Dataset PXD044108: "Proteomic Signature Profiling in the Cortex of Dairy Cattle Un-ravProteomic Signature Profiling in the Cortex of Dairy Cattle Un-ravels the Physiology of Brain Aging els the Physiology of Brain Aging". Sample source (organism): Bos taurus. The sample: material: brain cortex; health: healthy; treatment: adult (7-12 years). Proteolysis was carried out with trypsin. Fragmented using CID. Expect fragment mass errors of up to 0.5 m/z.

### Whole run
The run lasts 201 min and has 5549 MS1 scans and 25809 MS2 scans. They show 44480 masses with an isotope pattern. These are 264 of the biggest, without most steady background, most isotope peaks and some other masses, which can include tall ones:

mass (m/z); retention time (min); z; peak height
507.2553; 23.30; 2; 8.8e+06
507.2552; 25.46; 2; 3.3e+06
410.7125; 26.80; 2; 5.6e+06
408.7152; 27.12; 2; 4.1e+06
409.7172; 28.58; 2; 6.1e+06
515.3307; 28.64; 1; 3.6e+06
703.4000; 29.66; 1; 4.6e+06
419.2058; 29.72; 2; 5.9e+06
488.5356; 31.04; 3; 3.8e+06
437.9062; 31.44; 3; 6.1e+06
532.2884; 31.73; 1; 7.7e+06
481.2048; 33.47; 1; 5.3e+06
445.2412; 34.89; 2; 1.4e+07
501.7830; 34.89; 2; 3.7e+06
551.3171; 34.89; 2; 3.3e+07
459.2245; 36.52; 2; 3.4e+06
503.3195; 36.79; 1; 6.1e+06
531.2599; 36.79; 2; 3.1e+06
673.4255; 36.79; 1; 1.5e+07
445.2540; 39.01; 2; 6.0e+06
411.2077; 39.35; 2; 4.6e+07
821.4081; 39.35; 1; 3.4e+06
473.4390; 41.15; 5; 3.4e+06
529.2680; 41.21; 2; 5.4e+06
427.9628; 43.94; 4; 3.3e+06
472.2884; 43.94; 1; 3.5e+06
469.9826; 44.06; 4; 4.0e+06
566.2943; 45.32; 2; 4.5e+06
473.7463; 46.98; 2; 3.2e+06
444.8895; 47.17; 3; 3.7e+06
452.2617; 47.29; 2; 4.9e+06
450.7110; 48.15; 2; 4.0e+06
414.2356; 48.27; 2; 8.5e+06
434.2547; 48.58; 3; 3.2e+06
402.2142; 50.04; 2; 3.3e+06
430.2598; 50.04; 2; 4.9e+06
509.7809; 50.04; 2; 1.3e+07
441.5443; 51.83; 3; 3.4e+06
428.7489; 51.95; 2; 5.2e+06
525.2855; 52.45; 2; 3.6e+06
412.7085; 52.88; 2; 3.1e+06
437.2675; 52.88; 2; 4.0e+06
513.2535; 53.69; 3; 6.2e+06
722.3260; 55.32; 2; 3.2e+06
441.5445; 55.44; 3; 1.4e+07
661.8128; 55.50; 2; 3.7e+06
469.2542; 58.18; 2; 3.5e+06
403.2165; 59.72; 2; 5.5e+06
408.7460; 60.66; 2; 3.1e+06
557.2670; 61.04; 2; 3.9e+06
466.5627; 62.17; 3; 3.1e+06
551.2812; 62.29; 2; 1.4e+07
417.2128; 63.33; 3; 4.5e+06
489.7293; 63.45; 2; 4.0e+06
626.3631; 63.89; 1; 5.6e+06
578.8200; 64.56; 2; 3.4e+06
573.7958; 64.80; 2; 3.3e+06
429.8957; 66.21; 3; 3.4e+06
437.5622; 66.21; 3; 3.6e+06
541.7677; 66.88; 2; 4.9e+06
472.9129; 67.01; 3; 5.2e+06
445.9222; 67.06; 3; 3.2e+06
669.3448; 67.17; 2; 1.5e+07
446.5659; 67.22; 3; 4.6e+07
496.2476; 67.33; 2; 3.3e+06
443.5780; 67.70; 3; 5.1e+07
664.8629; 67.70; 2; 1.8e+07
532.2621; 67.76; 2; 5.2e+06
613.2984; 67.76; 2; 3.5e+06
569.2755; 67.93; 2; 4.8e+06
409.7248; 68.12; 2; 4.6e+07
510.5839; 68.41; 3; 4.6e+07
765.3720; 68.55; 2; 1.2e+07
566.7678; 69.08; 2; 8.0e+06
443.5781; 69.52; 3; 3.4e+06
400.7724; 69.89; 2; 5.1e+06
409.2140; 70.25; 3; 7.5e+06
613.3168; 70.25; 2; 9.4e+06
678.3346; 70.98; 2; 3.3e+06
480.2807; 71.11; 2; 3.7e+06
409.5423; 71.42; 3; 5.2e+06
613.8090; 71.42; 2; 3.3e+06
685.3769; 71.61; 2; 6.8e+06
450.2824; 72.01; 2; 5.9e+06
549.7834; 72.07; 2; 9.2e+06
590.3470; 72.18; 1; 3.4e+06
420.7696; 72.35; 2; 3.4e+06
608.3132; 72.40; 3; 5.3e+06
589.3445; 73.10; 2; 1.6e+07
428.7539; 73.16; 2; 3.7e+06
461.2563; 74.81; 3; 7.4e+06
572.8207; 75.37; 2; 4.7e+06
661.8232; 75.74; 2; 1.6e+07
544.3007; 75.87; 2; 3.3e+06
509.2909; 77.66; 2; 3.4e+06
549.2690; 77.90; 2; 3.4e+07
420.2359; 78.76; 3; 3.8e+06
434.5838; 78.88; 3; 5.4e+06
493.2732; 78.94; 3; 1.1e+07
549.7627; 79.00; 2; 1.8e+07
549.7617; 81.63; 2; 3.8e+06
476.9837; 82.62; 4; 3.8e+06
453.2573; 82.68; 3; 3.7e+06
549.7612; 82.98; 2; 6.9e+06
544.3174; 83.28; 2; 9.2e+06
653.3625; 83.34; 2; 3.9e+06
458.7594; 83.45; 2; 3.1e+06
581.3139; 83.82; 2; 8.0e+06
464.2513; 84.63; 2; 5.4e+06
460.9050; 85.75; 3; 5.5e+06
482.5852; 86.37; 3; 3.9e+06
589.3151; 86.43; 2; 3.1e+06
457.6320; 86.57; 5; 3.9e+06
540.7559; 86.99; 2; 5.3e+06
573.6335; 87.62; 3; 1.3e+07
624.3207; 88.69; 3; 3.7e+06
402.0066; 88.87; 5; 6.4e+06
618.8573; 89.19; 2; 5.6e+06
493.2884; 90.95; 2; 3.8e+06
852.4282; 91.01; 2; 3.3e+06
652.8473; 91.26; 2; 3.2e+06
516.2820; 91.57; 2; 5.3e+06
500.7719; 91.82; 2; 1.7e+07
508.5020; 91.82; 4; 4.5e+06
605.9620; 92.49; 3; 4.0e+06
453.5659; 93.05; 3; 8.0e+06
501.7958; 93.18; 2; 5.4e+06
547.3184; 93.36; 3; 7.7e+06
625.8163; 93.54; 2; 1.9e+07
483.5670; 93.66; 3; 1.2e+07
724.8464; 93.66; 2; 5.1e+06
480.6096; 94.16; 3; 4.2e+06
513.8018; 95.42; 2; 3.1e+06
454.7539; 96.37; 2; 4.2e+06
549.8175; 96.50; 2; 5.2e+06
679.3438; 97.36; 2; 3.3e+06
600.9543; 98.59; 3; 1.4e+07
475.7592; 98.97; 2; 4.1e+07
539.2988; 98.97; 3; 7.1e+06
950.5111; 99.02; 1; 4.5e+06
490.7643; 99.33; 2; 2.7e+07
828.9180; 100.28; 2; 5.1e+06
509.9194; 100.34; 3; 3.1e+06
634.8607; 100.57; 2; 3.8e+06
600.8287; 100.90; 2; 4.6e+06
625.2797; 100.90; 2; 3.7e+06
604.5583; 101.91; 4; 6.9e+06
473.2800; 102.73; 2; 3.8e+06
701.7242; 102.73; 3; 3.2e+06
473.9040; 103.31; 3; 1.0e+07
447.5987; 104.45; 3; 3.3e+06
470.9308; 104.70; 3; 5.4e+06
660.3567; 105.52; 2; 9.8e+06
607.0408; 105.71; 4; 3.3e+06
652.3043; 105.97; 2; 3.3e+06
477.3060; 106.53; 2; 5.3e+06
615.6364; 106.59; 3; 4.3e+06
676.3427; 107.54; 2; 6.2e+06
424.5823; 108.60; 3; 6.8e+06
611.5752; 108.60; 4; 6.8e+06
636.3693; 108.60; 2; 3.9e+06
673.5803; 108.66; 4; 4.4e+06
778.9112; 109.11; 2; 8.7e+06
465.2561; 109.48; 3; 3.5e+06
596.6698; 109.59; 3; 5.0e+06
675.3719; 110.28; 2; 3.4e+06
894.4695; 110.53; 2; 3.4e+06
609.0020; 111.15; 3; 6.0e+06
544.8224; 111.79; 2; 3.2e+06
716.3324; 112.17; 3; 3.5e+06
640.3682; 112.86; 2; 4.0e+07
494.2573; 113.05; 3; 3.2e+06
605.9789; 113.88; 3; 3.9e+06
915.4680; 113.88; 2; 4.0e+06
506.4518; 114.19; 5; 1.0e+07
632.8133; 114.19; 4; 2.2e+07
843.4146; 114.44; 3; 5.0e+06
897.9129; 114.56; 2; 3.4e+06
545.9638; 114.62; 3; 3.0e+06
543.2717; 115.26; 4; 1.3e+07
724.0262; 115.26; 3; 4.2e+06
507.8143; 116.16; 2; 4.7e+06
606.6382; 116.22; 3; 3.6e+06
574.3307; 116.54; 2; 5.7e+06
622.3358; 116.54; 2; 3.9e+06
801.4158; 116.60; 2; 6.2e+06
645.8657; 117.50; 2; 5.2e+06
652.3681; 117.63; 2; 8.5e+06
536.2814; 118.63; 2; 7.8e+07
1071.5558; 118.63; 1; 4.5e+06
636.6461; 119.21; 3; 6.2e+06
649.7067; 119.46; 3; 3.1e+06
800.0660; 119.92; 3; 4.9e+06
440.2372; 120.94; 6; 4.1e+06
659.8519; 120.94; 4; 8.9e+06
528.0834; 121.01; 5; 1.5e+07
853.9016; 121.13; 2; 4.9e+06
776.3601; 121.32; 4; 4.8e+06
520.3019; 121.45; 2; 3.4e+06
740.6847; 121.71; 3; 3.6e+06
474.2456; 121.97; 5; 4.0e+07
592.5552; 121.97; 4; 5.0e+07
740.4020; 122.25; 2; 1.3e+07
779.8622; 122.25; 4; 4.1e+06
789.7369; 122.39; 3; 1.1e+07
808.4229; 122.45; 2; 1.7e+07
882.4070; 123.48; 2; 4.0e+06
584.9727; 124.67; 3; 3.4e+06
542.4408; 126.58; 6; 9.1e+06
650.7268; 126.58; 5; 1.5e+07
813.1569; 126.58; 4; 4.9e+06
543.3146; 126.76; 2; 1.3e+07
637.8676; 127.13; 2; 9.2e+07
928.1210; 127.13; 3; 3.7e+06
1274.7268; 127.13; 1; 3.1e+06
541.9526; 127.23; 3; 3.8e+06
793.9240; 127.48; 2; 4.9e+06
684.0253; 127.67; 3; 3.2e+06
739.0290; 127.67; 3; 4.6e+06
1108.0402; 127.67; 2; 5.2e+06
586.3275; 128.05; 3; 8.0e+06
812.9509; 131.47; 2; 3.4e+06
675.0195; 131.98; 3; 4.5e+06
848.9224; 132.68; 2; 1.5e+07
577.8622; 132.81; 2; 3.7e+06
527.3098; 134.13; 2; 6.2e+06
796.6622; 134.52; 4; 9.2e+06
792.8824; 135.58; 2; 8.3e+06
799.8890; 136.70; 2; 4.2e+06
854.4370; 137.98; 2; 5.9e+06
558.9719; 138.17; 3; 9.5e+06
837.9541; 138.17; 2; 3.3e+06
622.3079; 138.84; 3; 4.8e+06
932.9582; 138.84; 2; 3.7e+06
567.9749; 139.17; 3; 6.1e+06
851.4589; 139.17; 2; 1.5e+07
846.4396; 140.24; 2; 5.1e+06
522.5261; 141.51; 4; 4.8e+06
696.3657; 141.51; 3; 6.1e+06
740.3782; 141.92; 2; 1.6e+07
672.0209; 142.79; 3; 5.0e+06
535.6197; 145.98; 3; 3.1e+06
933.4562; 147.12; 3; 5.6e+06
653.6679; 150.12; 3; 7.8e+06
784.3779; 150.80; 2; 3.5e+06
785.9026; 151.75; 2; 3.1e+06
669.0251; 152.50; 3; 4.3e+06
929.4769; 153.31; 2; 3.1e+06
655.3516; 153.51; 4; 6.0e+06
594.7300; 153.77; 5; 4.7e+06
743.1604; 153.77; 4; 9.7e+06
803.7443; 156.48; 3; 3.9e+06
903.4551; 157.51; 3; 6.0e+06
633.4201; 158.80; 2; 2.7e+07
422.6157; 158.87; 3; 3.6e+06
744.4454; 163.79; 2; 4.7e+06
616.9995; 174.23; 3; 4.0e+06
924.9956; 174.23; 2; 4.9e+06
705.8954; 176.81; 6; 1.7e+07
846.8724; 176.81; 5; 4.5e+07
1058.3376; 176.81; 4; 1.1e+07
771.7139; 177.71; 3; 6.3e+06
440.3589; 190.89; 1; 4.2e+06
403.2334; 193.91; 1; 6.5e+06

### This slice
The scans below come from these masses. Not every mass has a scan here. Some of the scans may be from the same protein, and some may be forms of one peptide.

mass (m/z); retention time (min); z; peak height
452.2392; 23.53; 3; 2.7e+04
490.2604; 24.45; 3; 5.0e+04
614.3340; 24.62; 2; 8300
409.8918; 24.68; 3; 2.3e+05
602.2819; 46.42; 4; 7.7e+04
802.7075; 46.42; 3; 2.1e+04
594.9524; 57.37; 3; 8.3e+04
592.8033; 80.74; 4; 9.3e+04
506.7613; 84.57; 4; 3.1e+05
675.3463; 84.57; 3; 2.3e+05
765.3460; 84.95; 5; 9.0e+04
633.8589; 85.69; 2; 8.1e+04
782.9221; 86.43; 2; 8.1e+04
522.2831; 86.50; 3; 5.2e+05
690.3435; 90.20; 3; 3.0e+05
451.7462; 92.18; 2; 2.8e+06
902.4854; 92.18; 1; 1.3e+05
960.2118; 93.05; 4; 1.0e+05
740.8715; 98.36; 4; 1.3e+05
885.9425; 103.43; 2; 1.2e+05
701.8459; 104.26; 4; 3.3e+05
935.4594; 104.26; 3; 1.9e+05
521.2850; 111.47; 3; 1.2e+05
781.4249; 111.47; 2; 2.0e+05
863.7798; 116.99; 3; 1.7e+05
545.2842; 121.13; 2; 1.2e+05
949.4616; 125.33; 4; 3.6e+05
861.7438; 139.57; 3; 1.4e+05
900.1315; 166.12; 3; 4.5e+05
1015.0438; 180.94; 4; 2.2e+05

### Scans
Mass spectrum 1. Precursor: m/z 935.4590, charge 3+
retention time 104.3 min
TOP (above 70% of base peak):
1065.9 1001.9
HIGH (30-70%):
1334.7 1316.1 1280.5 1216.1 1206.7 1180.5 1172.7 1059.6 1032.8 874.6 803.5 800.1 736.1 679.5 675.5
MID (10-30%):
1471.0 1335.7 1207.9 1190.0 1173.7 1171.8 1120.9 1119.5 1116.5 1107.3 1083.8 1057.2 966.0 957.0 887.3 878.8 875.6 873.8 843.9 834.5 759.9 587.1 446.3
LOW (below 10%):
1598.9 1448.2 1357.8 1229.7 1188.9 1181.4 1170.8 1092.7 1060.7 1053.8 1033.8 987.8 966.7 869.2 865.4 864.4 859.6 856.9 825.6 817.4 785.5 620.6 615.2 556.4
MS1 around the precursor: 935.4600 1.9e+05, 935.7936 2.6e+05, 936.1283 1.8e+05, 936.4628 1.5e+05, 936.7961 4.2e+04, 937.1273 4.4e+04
Best candidate: HHQEEVGELLGQIQSSSAAQTQAEAR, probability 0.99
From: Neurofilament heavy polypeptide (NEFH, A0AAA9TL86)
Marked peaks:
ion	m/z
y4	446.3
y5-H2O	556.4
b10++	587.1
y6	675.5
b12++	679.5
b13++	736.1
y7-H2O	785.5
b14++	800.1
y7	803.5
b7 or y16++	817.4
b15-H2O++	834.5
b15++	843.9
y17++	873.8
y8	874.6
y8 iso1	875.6
b16++	887.3
b18-H2O++	957.0
b18++	966.0
b19++	1001.9
y10	1032.8
y10 iso1	1033.8
b9	1059.6
b9 iso1	1060.7
b20++	1065.9
b21-H2O++	1107.3
y11	1119.5
b10	1172.7
b10 iso1	1173.7
b22++	1180.5
y12	1206.7
y12 iso1	1207.9
b23++	1216.1
b11	1229.7
b24++	1280.5
b25++	1316.1
y13	1334.7
y13 iso1	1335.7
b12	1357.8
b14	1598.9

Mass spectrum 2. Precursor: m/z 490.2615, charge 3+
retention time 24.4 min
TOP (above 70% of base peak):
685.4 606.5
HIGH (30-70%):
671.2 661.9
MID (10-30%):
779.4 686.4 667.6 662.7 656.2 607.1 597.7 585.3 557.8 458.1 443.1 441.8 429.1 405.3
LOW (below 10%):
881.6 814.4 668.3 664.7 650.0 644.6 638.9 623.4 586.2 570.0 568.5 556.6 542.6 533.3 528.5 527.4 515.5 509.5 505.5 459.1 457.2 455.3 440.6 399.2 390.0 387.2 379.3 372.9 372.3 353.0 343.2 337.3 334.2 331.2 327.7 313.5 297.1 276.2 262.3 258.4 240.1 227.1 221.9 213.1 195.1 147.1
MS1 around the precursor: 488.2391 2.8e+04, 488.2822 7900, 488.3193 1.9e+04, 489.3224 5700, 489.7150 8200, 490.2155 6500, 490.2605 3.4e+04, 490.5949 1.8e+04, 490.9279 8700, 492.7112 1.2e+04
Best candidate: KEPDDAKPKEPSK, probability 0.99
From: Neurofilament heavy polypeptide (NEFH, A0AAA9TL86)
Marked peaks:
ion	m/z
y1	147.1
b2-H2O	240.1
y3	331.2
y6++	343.2
y8++	443.1
b9++	505.5
y10++	557.8
b10++	570.0
b5	585.3
b5 iso1	586.2
y11++	606.5
b6	656.2
b12++	661.9
y12++	671.2
y6	685.4
y6 iso1	686.4
b8	881.6

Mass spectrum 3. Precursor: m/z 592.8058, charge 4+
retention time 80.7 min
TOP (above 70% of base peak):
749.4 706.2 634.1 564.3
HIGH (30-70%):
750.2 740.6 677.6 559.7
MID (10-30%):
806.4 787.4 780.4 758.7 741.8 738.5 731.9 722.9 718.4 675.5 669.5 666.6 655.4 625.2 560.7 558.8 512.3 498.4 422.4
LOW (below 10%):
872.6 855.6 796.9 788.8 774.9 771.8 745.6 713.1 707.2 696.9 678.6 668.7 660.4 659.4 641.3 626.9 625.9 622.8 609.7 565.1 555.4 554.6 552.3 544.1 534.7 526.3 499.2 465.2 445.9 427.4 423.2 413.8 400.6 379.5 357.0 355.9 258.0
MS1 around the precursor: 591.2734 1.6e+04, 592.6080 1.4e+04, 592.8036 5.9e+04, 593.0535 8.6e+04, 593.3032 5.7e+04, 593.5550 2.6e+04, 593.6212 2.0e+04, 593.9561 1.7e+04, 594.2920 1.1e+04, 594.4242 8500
Best candidate: DTKKWVLSGSN[Deamidated]GVTRPEYSSR, probability 0.90
From: Thy-1 membrane glycoprotein (THY1, F6QMY2)
Marked peaks:
ion	m/z
y8++	498.4
y4	512.3
b11++	609.7
y11++	634.1
b5	659.4
y12++	677.6
y13++	706.2
y19+++	718.4
y6	738.5
b6-H2O or y14-H2O++	740.6
y14++	749.4
b6	758.7
y15++	806.4

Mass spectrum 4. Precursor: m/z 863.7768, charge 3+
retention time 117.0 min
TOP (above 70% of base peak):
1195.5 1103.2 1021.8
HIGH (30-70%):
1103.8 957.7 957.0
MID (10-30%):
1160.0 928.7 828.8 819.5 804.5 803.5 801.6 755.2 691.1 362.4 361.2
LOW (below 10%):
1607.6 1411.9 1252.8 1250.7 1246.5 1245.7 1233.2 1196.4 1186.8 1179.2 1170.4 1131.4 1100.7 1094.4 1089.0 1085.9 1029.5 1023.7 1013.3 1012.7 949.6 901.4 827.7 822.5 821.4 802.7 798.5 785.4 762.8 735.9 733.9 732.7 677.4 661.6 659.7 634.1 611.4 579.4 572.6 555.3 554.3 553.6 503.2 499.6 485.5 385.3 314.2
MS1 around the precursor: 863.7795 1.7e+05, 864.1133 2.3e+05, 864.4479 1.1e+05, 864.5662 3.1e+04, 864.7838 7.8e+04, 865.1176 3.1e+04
Best candidate: VTALYEGFTVQNEANKYQLSVSK, probability 0.99
From: Fibrinogen beta chain (FGB, P02676)
Marked peaks:
ion	m/z
b4	385.3
y11++	634.1
b6	677.4
y12++	691.1
y19+++	735.9
y13++	755.2
y14++	804.5
b15++	819.5
y16++	928.7
y17++	957.0
y18++	1021.8
y19++	1103.2
y20++	1160.0
y21++	1195.5
y22++	1245.7

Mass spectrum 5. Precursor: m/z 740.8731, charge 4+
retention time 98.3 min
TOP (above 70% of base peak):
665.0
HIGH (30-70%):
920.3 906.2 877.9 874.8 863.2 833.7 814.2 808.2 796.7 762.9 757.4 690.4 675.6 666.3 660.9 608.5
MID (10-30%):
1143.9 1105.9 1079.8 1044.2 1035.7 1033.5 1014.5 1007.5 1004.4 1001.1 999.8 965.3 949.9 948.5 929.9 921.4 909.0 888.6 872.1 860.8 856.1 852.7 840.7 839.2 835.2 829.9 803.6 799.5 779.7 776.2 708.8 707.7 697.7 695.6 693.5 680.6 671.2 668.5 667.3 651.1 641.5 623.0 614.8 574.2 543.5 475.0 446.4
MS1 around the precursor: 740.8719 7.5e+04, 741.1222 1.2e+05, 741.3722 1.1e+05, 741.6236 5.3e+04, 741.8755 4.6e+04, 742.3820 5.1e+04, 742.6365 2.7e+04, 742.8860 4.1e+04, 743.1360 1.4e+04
Relative to scan 1, this peptide measures about 156.11 Da heavier. Recurring here: scan 1's y4, y6, y7 and y8. Moved by the same mass, divided by the ion's charge: scan 1's b10++ to 665.0 (b11++ here), b13++ to 814.2 (b14++ here), b16++ to 965.3 (b17++ here), b18++ to 1044.2 (b19++ here), b19++ to 1079.8 (b20++ here).
Best candidate: RHHQEEVGELLGQIQSSSAAQTQAEAR, probability 0.99
From: Neurofilament heavy polypeptide (NEFH, A0AAA9TL86)
Marked peaks:
ion	m/z
y4	446.4
b10++	608.5
b11++	665.0
y6	675.6
b21+++	762.9
b22+++	796.7
y7	803.6
b14++	814.2
b24+++	863.2
y8	874.8
b25+++	906.2
b17++	965.3
b19++	1044.2
b20++	1079.8
b21++	1143.9

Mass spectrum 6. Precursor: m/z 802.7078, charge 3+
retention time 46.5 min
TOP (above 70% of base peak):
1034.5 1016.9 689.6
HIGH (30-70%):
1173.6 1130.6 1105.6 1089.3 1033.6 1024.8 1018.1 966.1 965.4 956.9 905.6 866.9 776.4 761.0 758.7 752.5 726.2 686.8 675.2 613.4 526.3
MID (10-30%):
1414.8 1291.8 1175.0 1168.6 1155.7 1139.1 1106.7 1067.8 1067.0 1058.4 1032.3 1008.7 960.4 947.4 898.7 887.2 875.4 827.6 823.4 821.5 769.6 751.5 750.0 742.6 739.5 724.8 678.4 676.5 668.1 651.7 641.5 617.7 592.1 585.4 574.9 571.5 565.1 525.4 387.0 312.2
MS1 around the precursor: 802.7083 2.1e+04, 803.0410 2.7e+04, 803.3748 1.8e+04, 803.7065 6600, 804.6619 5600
Best candidate: VLQHYQEC[Carbamidomethyl]DKAEESGSGNVQK, probability 0.99
From: Mitochondrial carrier homolog 2 (MTCH2, Q9N285)
Marked peaks:
ion	m/z
y12++	617.7
b5	641.5
b10++	651.7
y13++	675.2
b11++	686.8
y7 or y18+++	689.6
b12-H2O++	742.6
b6-H2O or b12++	751.5
b6	769.6
y8	776.4
y9	905.6
y17++	965.4
b18++	1016.9
y18++	1033.6
y10	1034.5
y11	1105.6
y11 iso1	1106.7
b20++	1130.6
b9-H2O	1155.7
b9	1173.6

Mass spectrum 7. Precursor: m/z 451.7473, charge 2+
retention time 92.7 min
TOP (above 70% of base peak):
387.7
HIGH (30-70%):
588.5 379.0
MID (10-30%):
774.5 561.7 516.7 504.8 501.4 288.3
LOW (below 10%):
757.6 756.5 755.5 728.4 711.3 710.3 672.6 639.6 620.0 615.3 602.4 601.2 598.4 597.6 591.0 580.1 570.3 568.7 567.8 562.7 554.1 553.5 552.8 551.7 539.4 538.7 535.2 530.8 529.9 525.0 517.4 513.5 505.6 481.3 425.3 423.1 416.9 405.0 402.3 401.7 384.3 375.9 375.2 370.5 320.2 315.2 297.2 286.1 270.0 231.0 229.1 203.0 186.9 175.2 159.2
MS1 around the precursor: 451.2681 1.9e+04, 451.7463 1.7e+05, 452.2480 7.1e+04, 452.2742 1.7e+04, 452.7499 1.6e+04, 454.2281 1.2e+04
Best candidate: GAWSNVLR, probability 0.90; alternatively WTVNNLR, probability 0.05
From: ADP/ATP translocase 1 (SLC25A4, P02722) (or a close relative)
Marked peaks, taking the likeliest candidate:
ion	m/z
imm W	159.2
y1	175.2
y2	288.3
b3-H2O	297.2
b3	315.2
y6-H2O++	379.0
b4-H2O	384.3
y6++	387.7
b4	402.3
y4	501.4
y5-H2O	570.3
y5	588.5
b6	615.3
b7-H2O	710.3
b7-NH3	711.3
b7	728.4
y6	774.5

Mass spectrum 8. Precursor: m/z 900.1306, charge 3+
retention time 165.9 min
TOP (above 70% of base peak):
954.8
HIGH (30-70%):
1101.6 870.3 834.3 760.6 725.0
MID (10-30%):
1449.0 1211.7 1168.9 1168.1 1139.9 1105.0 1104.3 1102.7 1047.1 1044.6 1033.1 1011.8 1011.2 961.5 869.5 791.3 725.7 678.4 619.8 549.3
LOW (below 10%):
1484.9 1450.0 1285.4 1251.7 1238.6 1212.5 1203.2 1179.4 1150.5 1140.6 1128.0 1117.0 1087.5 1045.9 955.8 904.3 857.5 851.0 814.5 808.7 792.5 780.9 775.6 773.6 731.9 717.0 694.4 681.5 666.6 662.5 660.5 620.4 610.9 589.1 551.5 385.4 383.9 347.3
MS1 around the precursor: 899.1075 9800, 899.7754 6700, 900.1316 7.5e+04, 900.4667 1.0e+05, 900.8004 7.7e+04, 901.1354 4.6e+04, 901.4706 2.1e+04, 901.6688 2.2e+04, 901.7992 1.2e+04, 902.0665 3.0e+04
Best candidate: [Acetyl]-SFSGADALLGAFAPLHGGGSLHYALAR, probability 0.99
From: Neurofilament heavy polypeptide (NEFH, A0AAA9TL86)
Marked peaks:
ion	m/z
y11++	551.5
y12++	619.8
b7	678.4
y14++	725.0
y15++	760.6
b8	791.3
y16++	834.3
y17++	869.5
y19++	954.8
b10	961.5
y20++	1011.2
y10	1044.6
y11	1101.6
y11 iso1	1102.7
y22++	1104.3
y23++	1139.9
y24++	1168.1
y25++	1211.7
y12	1238.6
y26++	1285.4
y14	1449.0
y14 iso1	1450.0

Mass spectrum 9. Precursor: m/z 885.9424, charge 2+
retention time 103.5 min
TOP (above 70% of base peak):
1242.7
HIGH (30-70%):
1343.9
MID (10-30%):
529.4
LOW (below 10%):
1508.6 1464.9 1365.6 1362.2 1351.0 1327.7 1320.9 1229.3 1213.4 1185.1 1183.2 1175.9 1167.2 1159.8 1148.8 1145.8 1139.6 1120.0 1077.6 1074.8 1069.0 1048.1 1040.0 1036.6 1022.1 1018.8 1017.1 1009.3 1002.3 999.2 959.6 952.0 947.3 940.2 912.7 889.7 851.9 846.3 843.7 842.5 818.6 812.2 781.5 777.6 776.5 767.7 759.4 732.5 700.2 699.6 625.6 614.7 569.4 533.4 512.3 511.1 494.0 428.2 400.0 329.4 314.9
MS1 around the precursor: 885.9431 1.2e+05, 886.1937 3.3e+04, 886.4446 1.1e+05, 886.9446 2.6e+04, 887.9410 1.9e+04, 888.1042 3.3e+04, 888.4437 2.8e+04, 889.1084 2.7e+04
Best candidate: ISNITPADAGVYYC[Carbamidomethyl]VK, probability 0.99
From: Tyrosine-protein phosphatase non-receptor type substrate 1 (SIRPA, O46631)
Marked peaks:
ion	m/z
b4	428.2
b5	529.4
y4	569.4
y5	732.5
y8	959.6
y9	1074.8
y10	1145.8
y11	1242.7
y12	1343.9

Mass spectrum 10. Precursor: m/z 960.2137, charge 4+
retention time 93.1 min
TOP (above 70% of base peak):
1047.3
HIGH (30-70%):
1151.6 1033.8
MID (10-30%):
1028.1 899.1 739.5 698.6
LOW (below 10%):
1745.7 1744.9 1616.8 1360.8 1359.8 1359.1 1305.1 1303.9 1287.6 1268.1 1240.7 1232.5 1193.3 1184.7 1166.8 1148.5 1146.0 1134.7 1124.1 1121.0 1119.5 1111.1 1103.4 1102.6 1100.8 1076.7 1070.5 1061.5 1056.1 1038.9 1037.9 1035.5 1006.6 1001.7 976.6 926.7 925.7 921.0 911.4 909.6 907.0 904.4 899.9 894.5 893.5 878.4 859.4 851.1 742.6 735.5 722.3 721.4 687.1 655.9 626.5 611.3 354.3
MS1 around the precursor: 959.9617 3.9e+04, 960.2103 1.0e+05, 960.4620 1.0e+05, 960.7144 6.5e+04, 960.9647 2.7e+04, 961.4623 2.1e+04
Best candidate: EGAQPGAQPGPEPAAEEQPQAPEQFEEAAAHSTPVRK isolated at M+1, probability 0.85
From: Protein 4.1 (EPB41L3, E1B7S3)
Marked peaks:
ion	m/z
y19+++	698.6
b8	739.5
b10	893.5
b10 iso1	894.5
y16++	899.1
y25+++	907.0
y29+++	1033.8
y19++	1047.3
y20++	1111.1
b12	1119.5
y33+++	1151.6
b14	1287.6
y25++	1359.8
b17	1616.8
b18	1744.9
b18 iso1	1745.7

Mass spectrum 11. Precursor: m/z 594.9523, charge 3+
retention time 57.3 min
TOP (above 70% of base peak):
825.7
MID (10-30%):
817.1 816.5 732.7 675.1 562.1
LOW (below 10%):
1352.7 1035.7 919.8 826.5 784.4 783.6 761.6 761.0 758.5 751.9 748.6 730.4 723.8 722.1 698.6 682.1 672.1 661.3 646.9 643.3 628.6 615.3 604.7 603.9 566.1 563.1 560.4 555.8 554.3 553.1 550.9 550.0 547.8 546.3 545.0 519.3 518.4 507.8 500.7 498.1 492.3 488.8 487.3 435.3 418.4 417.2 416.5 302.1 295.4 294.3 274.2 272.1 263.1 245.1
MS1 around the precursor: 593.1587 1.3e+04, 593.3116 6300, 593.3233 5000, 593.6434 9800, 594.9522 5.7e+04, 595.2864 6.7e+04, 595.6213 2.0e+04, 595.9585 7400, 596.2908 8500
Best candidate: VVVHKETEISPEDGED, probability 0.99
From: Protein 4.1 (EPB41L3, E1B7S3)
Marked peaks:
ion	m/z
y3-H2O	302.1
b9++	518.4
b15+++	550.9
b10++ or y15+++	562.1
y6-H2O	643.3
y6	661.3
b12++ or y12++	675.1
y7-H2O	730.4
b13++	732.7
b14++	761.0
b15-H2O++	816.5
b15++	825.7

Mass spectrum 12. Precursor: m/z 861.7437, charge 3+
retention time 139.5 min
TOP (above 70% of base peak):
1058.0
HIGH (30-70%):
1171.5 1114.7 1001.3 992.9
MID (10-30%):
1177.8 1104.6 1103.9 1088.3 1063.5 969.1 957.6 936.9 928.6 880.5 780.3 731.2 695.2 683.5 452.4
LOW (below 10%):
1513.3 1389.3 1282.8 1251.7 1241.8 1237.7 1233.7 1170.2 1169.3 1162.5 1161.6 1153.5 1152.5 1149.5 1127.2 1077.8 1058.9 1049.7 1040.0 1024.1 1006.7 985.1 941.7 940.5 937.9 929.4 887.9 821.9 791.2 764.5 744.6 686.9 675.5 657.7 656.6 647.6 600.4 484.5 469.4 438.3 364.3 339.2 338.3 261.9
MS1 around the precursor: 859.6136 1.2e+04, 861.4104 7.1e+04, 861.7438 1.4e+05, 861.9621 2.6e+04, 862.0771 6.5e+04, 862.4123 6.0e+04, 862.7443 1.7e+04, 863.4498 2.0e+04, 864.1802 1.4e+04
Best candidate: QLNIIQNAEAVHFFC[Carbamidomethyl]N[Deamidated]YEESR, probability 0.55; alternatively QLNIIQ[Deamidated]NAEAVHFFC[Carbamidomethyl]NYEESR, probability 0.10
From: 4-aminobutyrate aminotransferase, mitochondrial (ABAT, F1MFB7), if the peptide is right
Marked peaks, taking the likeliest candidate:
ion	m/z
b3-H2O	338.3
b3-NH3	339.2
b4-NH3	452.4
b4	469.4
y5	683.5
y10++	695.2
y12++ or y6-H2O	780.3
y14++	880.5
y15-H2O++	928.6
y16-H2O++ or y16-NH3++	992.9
y16++	1001.3
b9-H2O	1006.7
y17++	1058.0
b18-H2O++ or y8-NH3	1088.3
y18++	1114.7
b19++	1161.6
y19-H2O++	1162.5
y19++	1171.5

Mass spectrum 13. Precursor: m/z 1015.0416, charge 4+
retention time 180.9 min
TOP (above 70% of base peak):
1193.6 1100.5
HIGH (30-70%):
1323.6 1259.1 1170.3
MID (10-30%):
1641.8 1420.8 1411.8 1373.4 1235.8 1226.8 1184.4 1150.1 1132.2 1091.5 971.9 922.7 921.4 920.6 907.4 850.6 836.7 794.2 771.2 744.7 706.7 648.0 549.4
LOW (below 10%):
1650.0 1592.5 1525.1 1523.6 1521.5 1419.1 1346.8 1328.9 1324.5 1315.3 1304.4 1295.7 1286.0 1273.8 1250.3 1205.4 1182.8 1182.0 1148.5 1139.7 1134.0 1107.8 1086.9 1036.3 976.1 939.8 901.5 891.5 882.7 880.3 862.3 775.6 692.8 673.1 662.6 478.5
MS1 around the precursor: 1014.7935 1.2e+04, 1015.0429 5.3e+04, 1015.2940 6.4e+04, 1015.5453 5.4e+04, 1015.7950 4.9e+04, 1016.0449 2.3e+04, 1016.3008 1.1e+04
Best candidate: QFAAIHAEAPEFVEMSVEQ[Deamidated]EILVTGIKVVDLLAPYAK, probability 0.65
From: ATP synthase F(1) complex catalytic subunit beta, mitochondrial (ATP5F1B, P00829), if the peptide is right
Marked peaks:
ion	m/z
y5	549.4
b13++	706.7
y14++	744.7
b14++	771.2
y7	775.6
y15++	794.2
b15++	836.7
y16++	850.6
y17++	907.4
y18++	971.9
y19++	1036.3
y20++	1100.5
b11-NH3	1148.5
y21++	1150.1
y22++	1193.6
y23-H2O++	1250.3
y23++	1259.1
b12-NH3	1295.7
y24++	1323.6
y25++	1373.4
b13	1411.8
b14-NH3	1523.6
b30++	1641.8

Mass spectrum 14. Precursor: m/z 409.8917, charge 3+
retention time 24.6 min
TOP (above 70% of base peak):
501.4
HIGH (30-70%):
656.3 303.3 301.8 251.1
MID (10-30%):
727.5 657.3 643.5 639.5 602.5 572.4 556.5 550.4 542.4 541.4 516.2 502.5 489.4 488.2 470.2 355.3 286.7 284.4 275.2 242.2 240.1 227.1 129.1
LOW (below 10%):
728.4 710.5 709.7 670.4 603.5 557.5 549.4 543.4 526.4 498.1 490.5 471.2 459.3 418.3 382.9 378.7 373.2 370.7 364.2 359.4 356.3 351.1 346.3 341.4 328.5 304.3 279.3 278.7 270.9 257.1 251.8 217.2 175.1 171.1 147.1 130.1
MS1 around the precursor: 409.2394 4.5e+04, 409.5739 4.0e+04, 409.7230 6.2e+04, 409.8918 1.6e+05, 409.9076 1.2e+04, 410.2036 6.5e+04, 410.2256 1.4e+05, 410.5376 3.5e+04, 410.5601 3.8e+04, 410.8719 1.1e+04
Best candidate: KEETPAAPEKK, probability 0.99
From: Neurofilament heavy polypeptide (NEFH, A0AAA9TL86)
Marked peaks:
ion	m/z
y1	147.1
b2-H2O	240.1
y4++	251.1
y2	275.2
b5-H2O++	284.4
y5++	286.7
y7++	370.7
b4	488.2
y4	501.4
y4 iso1	502.5
b10++ or y10-H2O++	541.4
y10++	550.4
y5	572.4
y6	643.5
b6	656.3
b6 iso1	657.3
b7	727.5
b7 iso1	728.4

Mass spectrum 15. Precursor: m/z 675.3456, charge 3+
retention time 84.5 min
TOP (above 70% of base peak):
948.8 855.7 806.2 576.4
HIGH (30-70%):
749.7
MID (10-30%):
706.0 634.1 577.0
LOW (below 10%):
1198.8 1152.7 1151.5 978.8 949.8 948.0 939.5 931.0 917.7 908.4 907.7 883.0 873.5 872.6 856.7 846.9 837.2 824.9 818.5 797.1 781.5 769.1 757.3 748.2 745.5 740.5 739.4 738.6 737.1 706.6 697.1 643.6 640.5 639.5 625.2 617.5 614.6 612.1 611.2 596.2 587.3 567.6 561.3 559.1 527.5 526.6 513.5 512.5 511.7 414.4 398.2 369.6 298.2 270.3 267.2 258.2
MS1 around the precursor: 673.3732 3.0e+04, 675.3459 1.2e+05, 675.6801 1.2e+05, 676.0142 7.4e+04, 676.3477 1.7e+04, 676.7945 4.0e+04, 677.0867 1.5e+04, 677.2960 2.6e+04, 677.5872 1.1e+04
Against scan 3, the neutral mass is about 344.18 Da lighter. The peaks in common include that scan's y4, y6, y11++, y13++, y14++ and y15++. Shifted by that mass: scan 3's b6 to 414.4 (b3 here).
Best candidate: KWVLSGSN[Deamidated]GVTRPEYSSR, probability 0.90
From: Thy-1 membrane glycoprotein (THY1, F6QMY2)
Marked peaks:
ion	m/z
b3	414.4
y4	512.5
b4	527.5
y10++	576.4
y11-H2O++ or y11-NH3++	625.2
y11++	634.1
y13++	706.0
y6	738.6
y6 iso1	739.4
y14++	749.7
y15++	806.2
y16++	855.7
b8	873.5
y17++	948.8
y10	1151.5

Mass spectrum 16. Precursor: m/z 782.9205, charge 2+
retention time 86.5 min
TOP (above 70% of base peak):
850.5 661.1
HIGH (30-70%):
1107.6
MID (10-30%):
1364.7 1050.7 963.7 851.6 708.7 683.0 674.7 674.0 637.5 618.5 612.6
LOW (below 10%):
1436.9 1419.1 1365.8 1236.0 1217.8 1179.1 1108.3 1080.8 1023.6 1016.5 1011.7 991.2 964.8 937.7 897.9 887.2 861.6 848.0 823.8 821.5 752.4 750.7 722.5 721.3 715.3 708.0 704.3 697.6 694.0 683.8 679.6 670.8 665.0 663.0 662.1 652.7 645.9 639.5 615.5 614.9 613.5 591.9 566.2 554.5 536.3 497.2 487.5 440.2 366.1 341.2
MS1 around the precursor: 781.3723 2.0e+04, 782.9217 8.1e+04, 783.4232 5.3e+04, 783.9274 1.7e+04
Best candidate: TVEGAGSIAAATGFGKK, probability 0.99
From: Alpha-synuclein (SNCA, Q3T0G8)
Marked peaks:
ion	m/z
b5-H2O	440.2
a6	487.5
b6-H2O	497.2
y5	536.3
y12++	554.5
y14++	618.5
y6	637.5
y15-H2O++	674.0
y15++	683.0
b8-H2O	697.6
y7	708.7
b8	715.3
y9	850.5
y9 iso1	851.6
y10	963.7
y10 iso1	964.8
b12-H2O	1011.7
y11	1050.7
y12	1107.6
y13	1179.1
y14-H2O	1217.8
y14	1236.0
y15	1364.7
y15 iso1	1365.8

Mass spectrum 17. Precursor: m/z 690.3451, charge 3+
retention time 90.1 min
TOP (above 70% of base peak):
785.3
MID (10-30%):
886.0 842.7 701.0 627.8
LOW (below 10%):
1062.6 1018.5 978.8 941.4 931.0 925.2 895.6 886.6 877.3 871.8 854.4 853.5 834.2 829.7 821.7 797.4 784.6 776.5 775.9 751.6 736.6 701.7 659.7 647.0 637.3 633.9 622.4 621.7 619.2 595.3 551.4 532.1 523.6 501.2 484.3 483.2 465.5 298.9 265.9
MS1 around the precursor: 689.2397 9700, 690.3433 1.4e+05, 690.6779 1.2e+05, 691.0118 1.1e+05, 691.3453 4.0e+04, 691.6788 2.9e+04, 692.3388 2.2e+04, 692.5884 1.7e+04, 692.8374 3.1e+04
Best candidate: LGQSDPAPLQHQMDIYQK, probability 0.99
From: Transketolase (TKT, Q6B855)
Marked peaks:
ion	m/z
b5-H2O	483.2
b5	501.2
y4	551.4
b12-H2O++ or y16-H2O+++	627.8
y16+++	633.9
y11++	701.0
y12++	736.6
y13++	785.3
y6	797.4
y14++	842.7
y15++	886.0
y17++	978.8

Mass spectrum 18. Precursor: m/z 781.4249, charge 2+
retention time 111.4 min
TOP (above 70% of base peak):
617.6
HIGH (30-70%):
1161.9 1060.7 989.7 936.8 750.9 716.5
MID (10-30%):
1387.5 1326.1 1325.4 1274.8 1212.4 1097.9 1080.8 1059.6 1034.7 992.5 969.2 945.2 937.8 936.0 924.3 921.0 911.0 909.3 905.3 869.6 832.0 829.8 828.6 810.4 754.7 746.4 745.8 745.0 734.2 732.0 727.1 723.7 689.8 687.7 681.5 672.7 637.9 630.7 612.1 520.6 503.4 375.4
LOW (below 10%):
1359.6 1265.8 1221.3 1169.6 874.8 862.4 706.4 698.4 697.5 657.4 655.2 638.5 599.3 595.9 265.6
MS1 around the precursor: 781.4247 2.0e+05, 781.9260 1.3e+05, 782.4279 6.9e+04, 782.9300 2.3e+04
Best candidate: VTSLTAC[Carbamidomethyl]LVNQSLR, probability 0.99
From: Thy-1 membrane glycoprotein (THY1, F6QMY2)
Marked peaks:
ion	m/z
y3	375.4
y4	503.4
y5	617.6
y12++	681.5
y6	716.5
b8-H2O	828.6
y8	989.7
b10	1059.6
y9	1060.7
y10	1161.9
y11 or b12	1274.8

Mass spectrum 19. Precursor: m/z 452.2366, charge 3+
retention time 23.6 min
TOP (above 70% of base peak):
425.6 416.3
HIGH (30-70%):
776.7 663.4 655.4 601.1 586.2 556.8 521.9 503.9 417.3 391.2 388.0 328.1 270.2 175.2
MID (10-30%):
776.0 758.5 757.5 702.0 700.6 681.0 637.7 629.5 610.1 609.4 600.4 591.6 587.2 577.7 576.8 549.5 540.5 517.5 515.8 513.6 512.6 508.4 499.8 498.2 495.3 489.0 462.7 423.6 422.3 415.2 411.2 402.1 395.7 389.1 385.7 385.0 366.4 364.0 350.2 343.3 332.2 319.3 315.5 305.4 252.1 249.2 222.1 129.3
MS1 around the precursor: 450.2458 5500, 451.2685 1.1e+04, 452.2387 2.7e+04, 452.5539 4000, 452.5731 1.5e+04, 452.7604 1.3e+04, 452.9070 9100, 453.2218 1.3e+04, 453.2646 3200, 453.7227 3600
Best candidate: ALKASSAAPAHGHH, probability 0.90
From: ATP synthase F(0) complex subunit j, mitochondrial (ATP5MJ, P14790)
Marked peaks:
ion	m/z
b7++	315.5
y6++	328.1
y3	350.2
y7++	364.0
y12+++	391.2
y11++	521.9
y12++	586.2
b13++	600.4
b7	629.5
y6	655.4

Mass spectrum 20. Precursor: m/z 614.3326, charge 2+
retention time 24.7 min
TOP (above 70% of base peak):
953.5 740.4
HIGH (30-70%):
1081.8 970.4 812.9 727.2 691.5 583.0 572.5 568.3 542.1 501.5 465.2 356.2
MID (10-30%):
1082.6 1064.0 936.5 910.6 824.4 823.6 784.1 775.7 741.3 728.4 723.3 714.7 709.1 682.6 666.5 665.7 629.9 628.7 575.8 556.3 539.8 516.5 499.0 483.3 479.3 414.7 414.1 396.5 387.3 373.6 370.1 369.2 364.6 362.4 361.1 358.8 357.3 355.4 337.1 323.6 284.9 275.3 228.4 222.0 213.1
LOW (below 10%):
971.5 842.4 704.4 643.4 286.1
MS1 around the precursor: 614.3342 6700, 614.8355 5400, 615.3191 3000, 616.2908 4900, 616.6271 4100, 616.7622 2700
Same neutral mass as scan 14, in a different charge state and at about the same time. Shared peaks include that scan's b7, y2, y4, y5 and y6.
Best candidate: KEETPAAPEKK, probability 0.99
From: Neurofilament heavy polypeptide (NEFH, A0AAA9TL86)
Marked peaks:
ion	m/z
y2	275.3
b3-H2O	369.2
b3	387.3
y4-H2O	483.3
y4	501.5
b5-NH3	568.3
y5	572.5
y6	643.4
b7	727.2
b7 iso1	728.4
y7	740.4
y7 iso1	741.3
b9-NH3	936.5
b9	953.5
y9	970.4
y9 iso1	971.5
b10	1081.8
b10 iso1	1082.6

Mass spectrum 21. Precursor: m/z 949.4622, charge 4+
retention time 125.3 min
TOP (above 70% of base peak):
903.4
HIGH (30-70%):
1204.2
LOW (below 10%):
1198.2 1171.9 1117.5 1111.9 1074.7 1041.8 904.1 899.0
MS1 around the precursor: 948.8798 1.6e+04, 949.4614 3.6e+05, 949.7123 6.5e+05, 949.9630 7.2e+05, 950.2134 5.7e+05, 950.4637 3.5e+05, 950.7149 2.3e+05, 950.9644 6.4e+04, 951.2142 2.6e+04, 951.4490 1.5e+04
Best candidate: ISSDLDGHPVPKQAFTDVATGSLGQGLGAAC[Carbamidomethyl]GM[Oxidation]AYTGK isolated at M+1, probability 0.40; alternatively ISSDLDGHPVP[Oxidation]KQAFTDVATGSLGQGLGAAC[Carbamidomethyl]GMAYTGK isolated at M+1, probability 0.05; alternatively ISSDLDGHP[Oxidation]VPKQAFTDVATGSLGQGLGAAC[Carbamidomethyl]GMAYTGK isolated at M+1, probability 0.05
From: a variant or close relative of Transketolase (TKT, Q6B855), if the peptide is right
Marked peaks, taking the likeliest candidate:
ion	m/z
y8	903.4

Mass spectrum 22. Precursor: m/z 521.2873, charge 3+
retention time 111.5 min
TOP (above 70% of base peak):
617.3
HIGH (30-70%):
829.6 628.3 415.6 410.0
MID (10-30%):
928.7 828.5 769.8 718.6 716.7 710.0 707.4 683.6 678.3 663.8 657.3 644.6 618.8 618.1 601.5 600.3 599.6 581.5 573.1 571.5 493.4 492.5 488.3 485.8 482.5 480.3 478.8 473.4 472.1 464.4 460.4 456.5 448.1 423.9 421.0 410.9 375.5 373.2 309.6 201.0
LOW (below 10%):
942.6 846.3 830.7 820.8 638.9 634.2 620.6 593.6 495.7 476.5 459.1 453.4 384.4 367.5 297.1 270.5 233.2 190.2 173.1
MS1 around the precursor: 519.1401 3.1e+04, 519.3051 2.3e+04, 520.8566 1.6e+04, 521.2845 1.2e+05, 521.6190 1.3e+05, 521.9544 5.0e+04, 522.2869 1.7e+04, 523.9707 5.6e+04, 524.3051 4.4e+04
Best candidate: VTSLTAC[Carbamidomethyl]LVNQSLR, probability 0.98
From: Thy-1 membrane glycoprotein (THY1, F6QMY2)
Marked peaks:
ion	m/z
a2	173.1
b7++	367.5
y7++	415.6
b8++	423.9
b9++	473.4
y8++	495.7
y10++	581.5
y5	617.3
y7	829.6
y7 iso1	830.7

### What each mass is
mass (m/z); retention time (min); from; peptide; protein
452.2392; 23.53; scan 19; ALKASSAAPAHGHH; ATP5MJ
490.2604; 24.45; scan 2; KEPDDAKPKEPSK; NEFH
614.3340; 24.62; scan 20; KEETPAAPEKK; NEFH
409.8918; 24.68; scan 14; KEETPAAPEKK; NEFH
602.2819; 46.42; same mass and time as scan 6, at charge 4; VLQHYQEC[Carbamidomethyl]DKAEESGSGNVQK; MTCH2
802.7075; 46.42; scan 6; VLQHYQEC[Carbamidomethyl]DKAEESGSGNVQK; MTCH2
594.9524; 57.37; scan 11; VVVHKETEISPEDGED; EPB41L3
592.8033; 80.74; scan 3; DTKKWVLSGSN[Deamidated]GVTRPEYSSR; THY1
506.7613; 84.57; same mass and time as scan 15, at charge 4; KWVLSGSN[Deamidated]GVTRPEYSSR; THY1
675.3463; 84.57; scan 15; KWVLSGSN[Deamidated]GVTRPEYSSR; THY1
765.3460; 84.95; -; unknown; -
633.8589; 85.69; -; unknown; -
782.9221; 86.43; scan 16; TVEGAGSIAAATGFGKK; SNCA
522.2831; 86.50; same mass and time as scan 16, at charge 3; TVEGAGSIAAATGFGKK; SNCA
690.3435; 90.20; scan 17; LGQSDPAPLQHQMDIYQK; TKT
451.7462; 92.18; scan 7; GAWSNVLR; SLC25A4 (or a close relative)
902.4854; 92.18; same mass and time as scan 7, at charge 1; GAWSNVLR; SLC25A4 (or a close relative)
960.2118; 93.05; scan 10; EGAQPGAQPGPEPAAEEQPQAPEQFEEAAAHSTPVRK isolated at M+1; EPB41L3
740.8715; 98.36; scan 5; RHHQEEVGELLGQIQSSSAAQTQAEAR; NEFH
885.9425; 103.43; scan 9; ISNITPADAGVYYC[Carbamidomethyl]VK; SIRPA
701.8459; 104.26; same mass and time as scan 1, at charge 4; HHQEEVGELLGQIQSSSAAQTQAEAR; NEFH
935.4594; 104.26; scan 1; HHQEEVGELLGQIQSSSAAQTQAEAR; NEFH
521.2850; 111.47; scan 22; VTSLTAC[Carbamidomethyl]LVNQSLR; THY1
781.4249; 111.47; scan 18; VTSLTAC[Carbamidomethyl]LVNQSLR; THY1
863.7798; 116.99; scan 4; VTALYEGFTVQNEANKYQLSVSK; FGB
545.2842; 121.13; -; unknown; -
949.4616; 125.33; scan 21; ISSDLDGHPVPKQAFTDVATGSLGQGLGAAC[Carbamidomethyl]GM[Oxidation]AYTGK isolated at M+1 (only a guess); a variant or close relative of TKT, if the peptide is right
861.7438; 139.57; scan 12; QLNIIQNAEAVHFFC[Carbamidomethyl]N[Deamidated]YEESR (uncertain); ABAT, if the peptide is right
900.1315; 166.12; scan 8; [Acetyl]-SFSGADALLGAFAPLHGGGSLHYALAR; NEFH
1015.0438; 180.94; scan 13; QFAAIHAEAPEFVEMSVEQ[Deamidated]EILVTGIKVVDLLAPYAK (uncertain); ATP5F1B, if the peptide is right

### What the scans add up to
- Scans 1, 2, 5, 8, 14 and 20: 5 peptides of Neurofilament heavy polypeptide (NEFH, A0AAA9TL86). These scans cover residues 2-28, 227-253, 975-987 and 994-1004 of its 1069 residues.
- Scans 3, 15, 18 and 22: 3 peptides of Thy-1 membrane glycoprotein (THY1, F6QMY2). These scans cover residues 65-78 and 100-120 of its 204 residues.
- Scans 10 and 11: 2 peptides of Protein 4.1 (EPB41L3, E1B7S3). These scans cover residues 26-62 and 1080-1095 of its 1095 residues.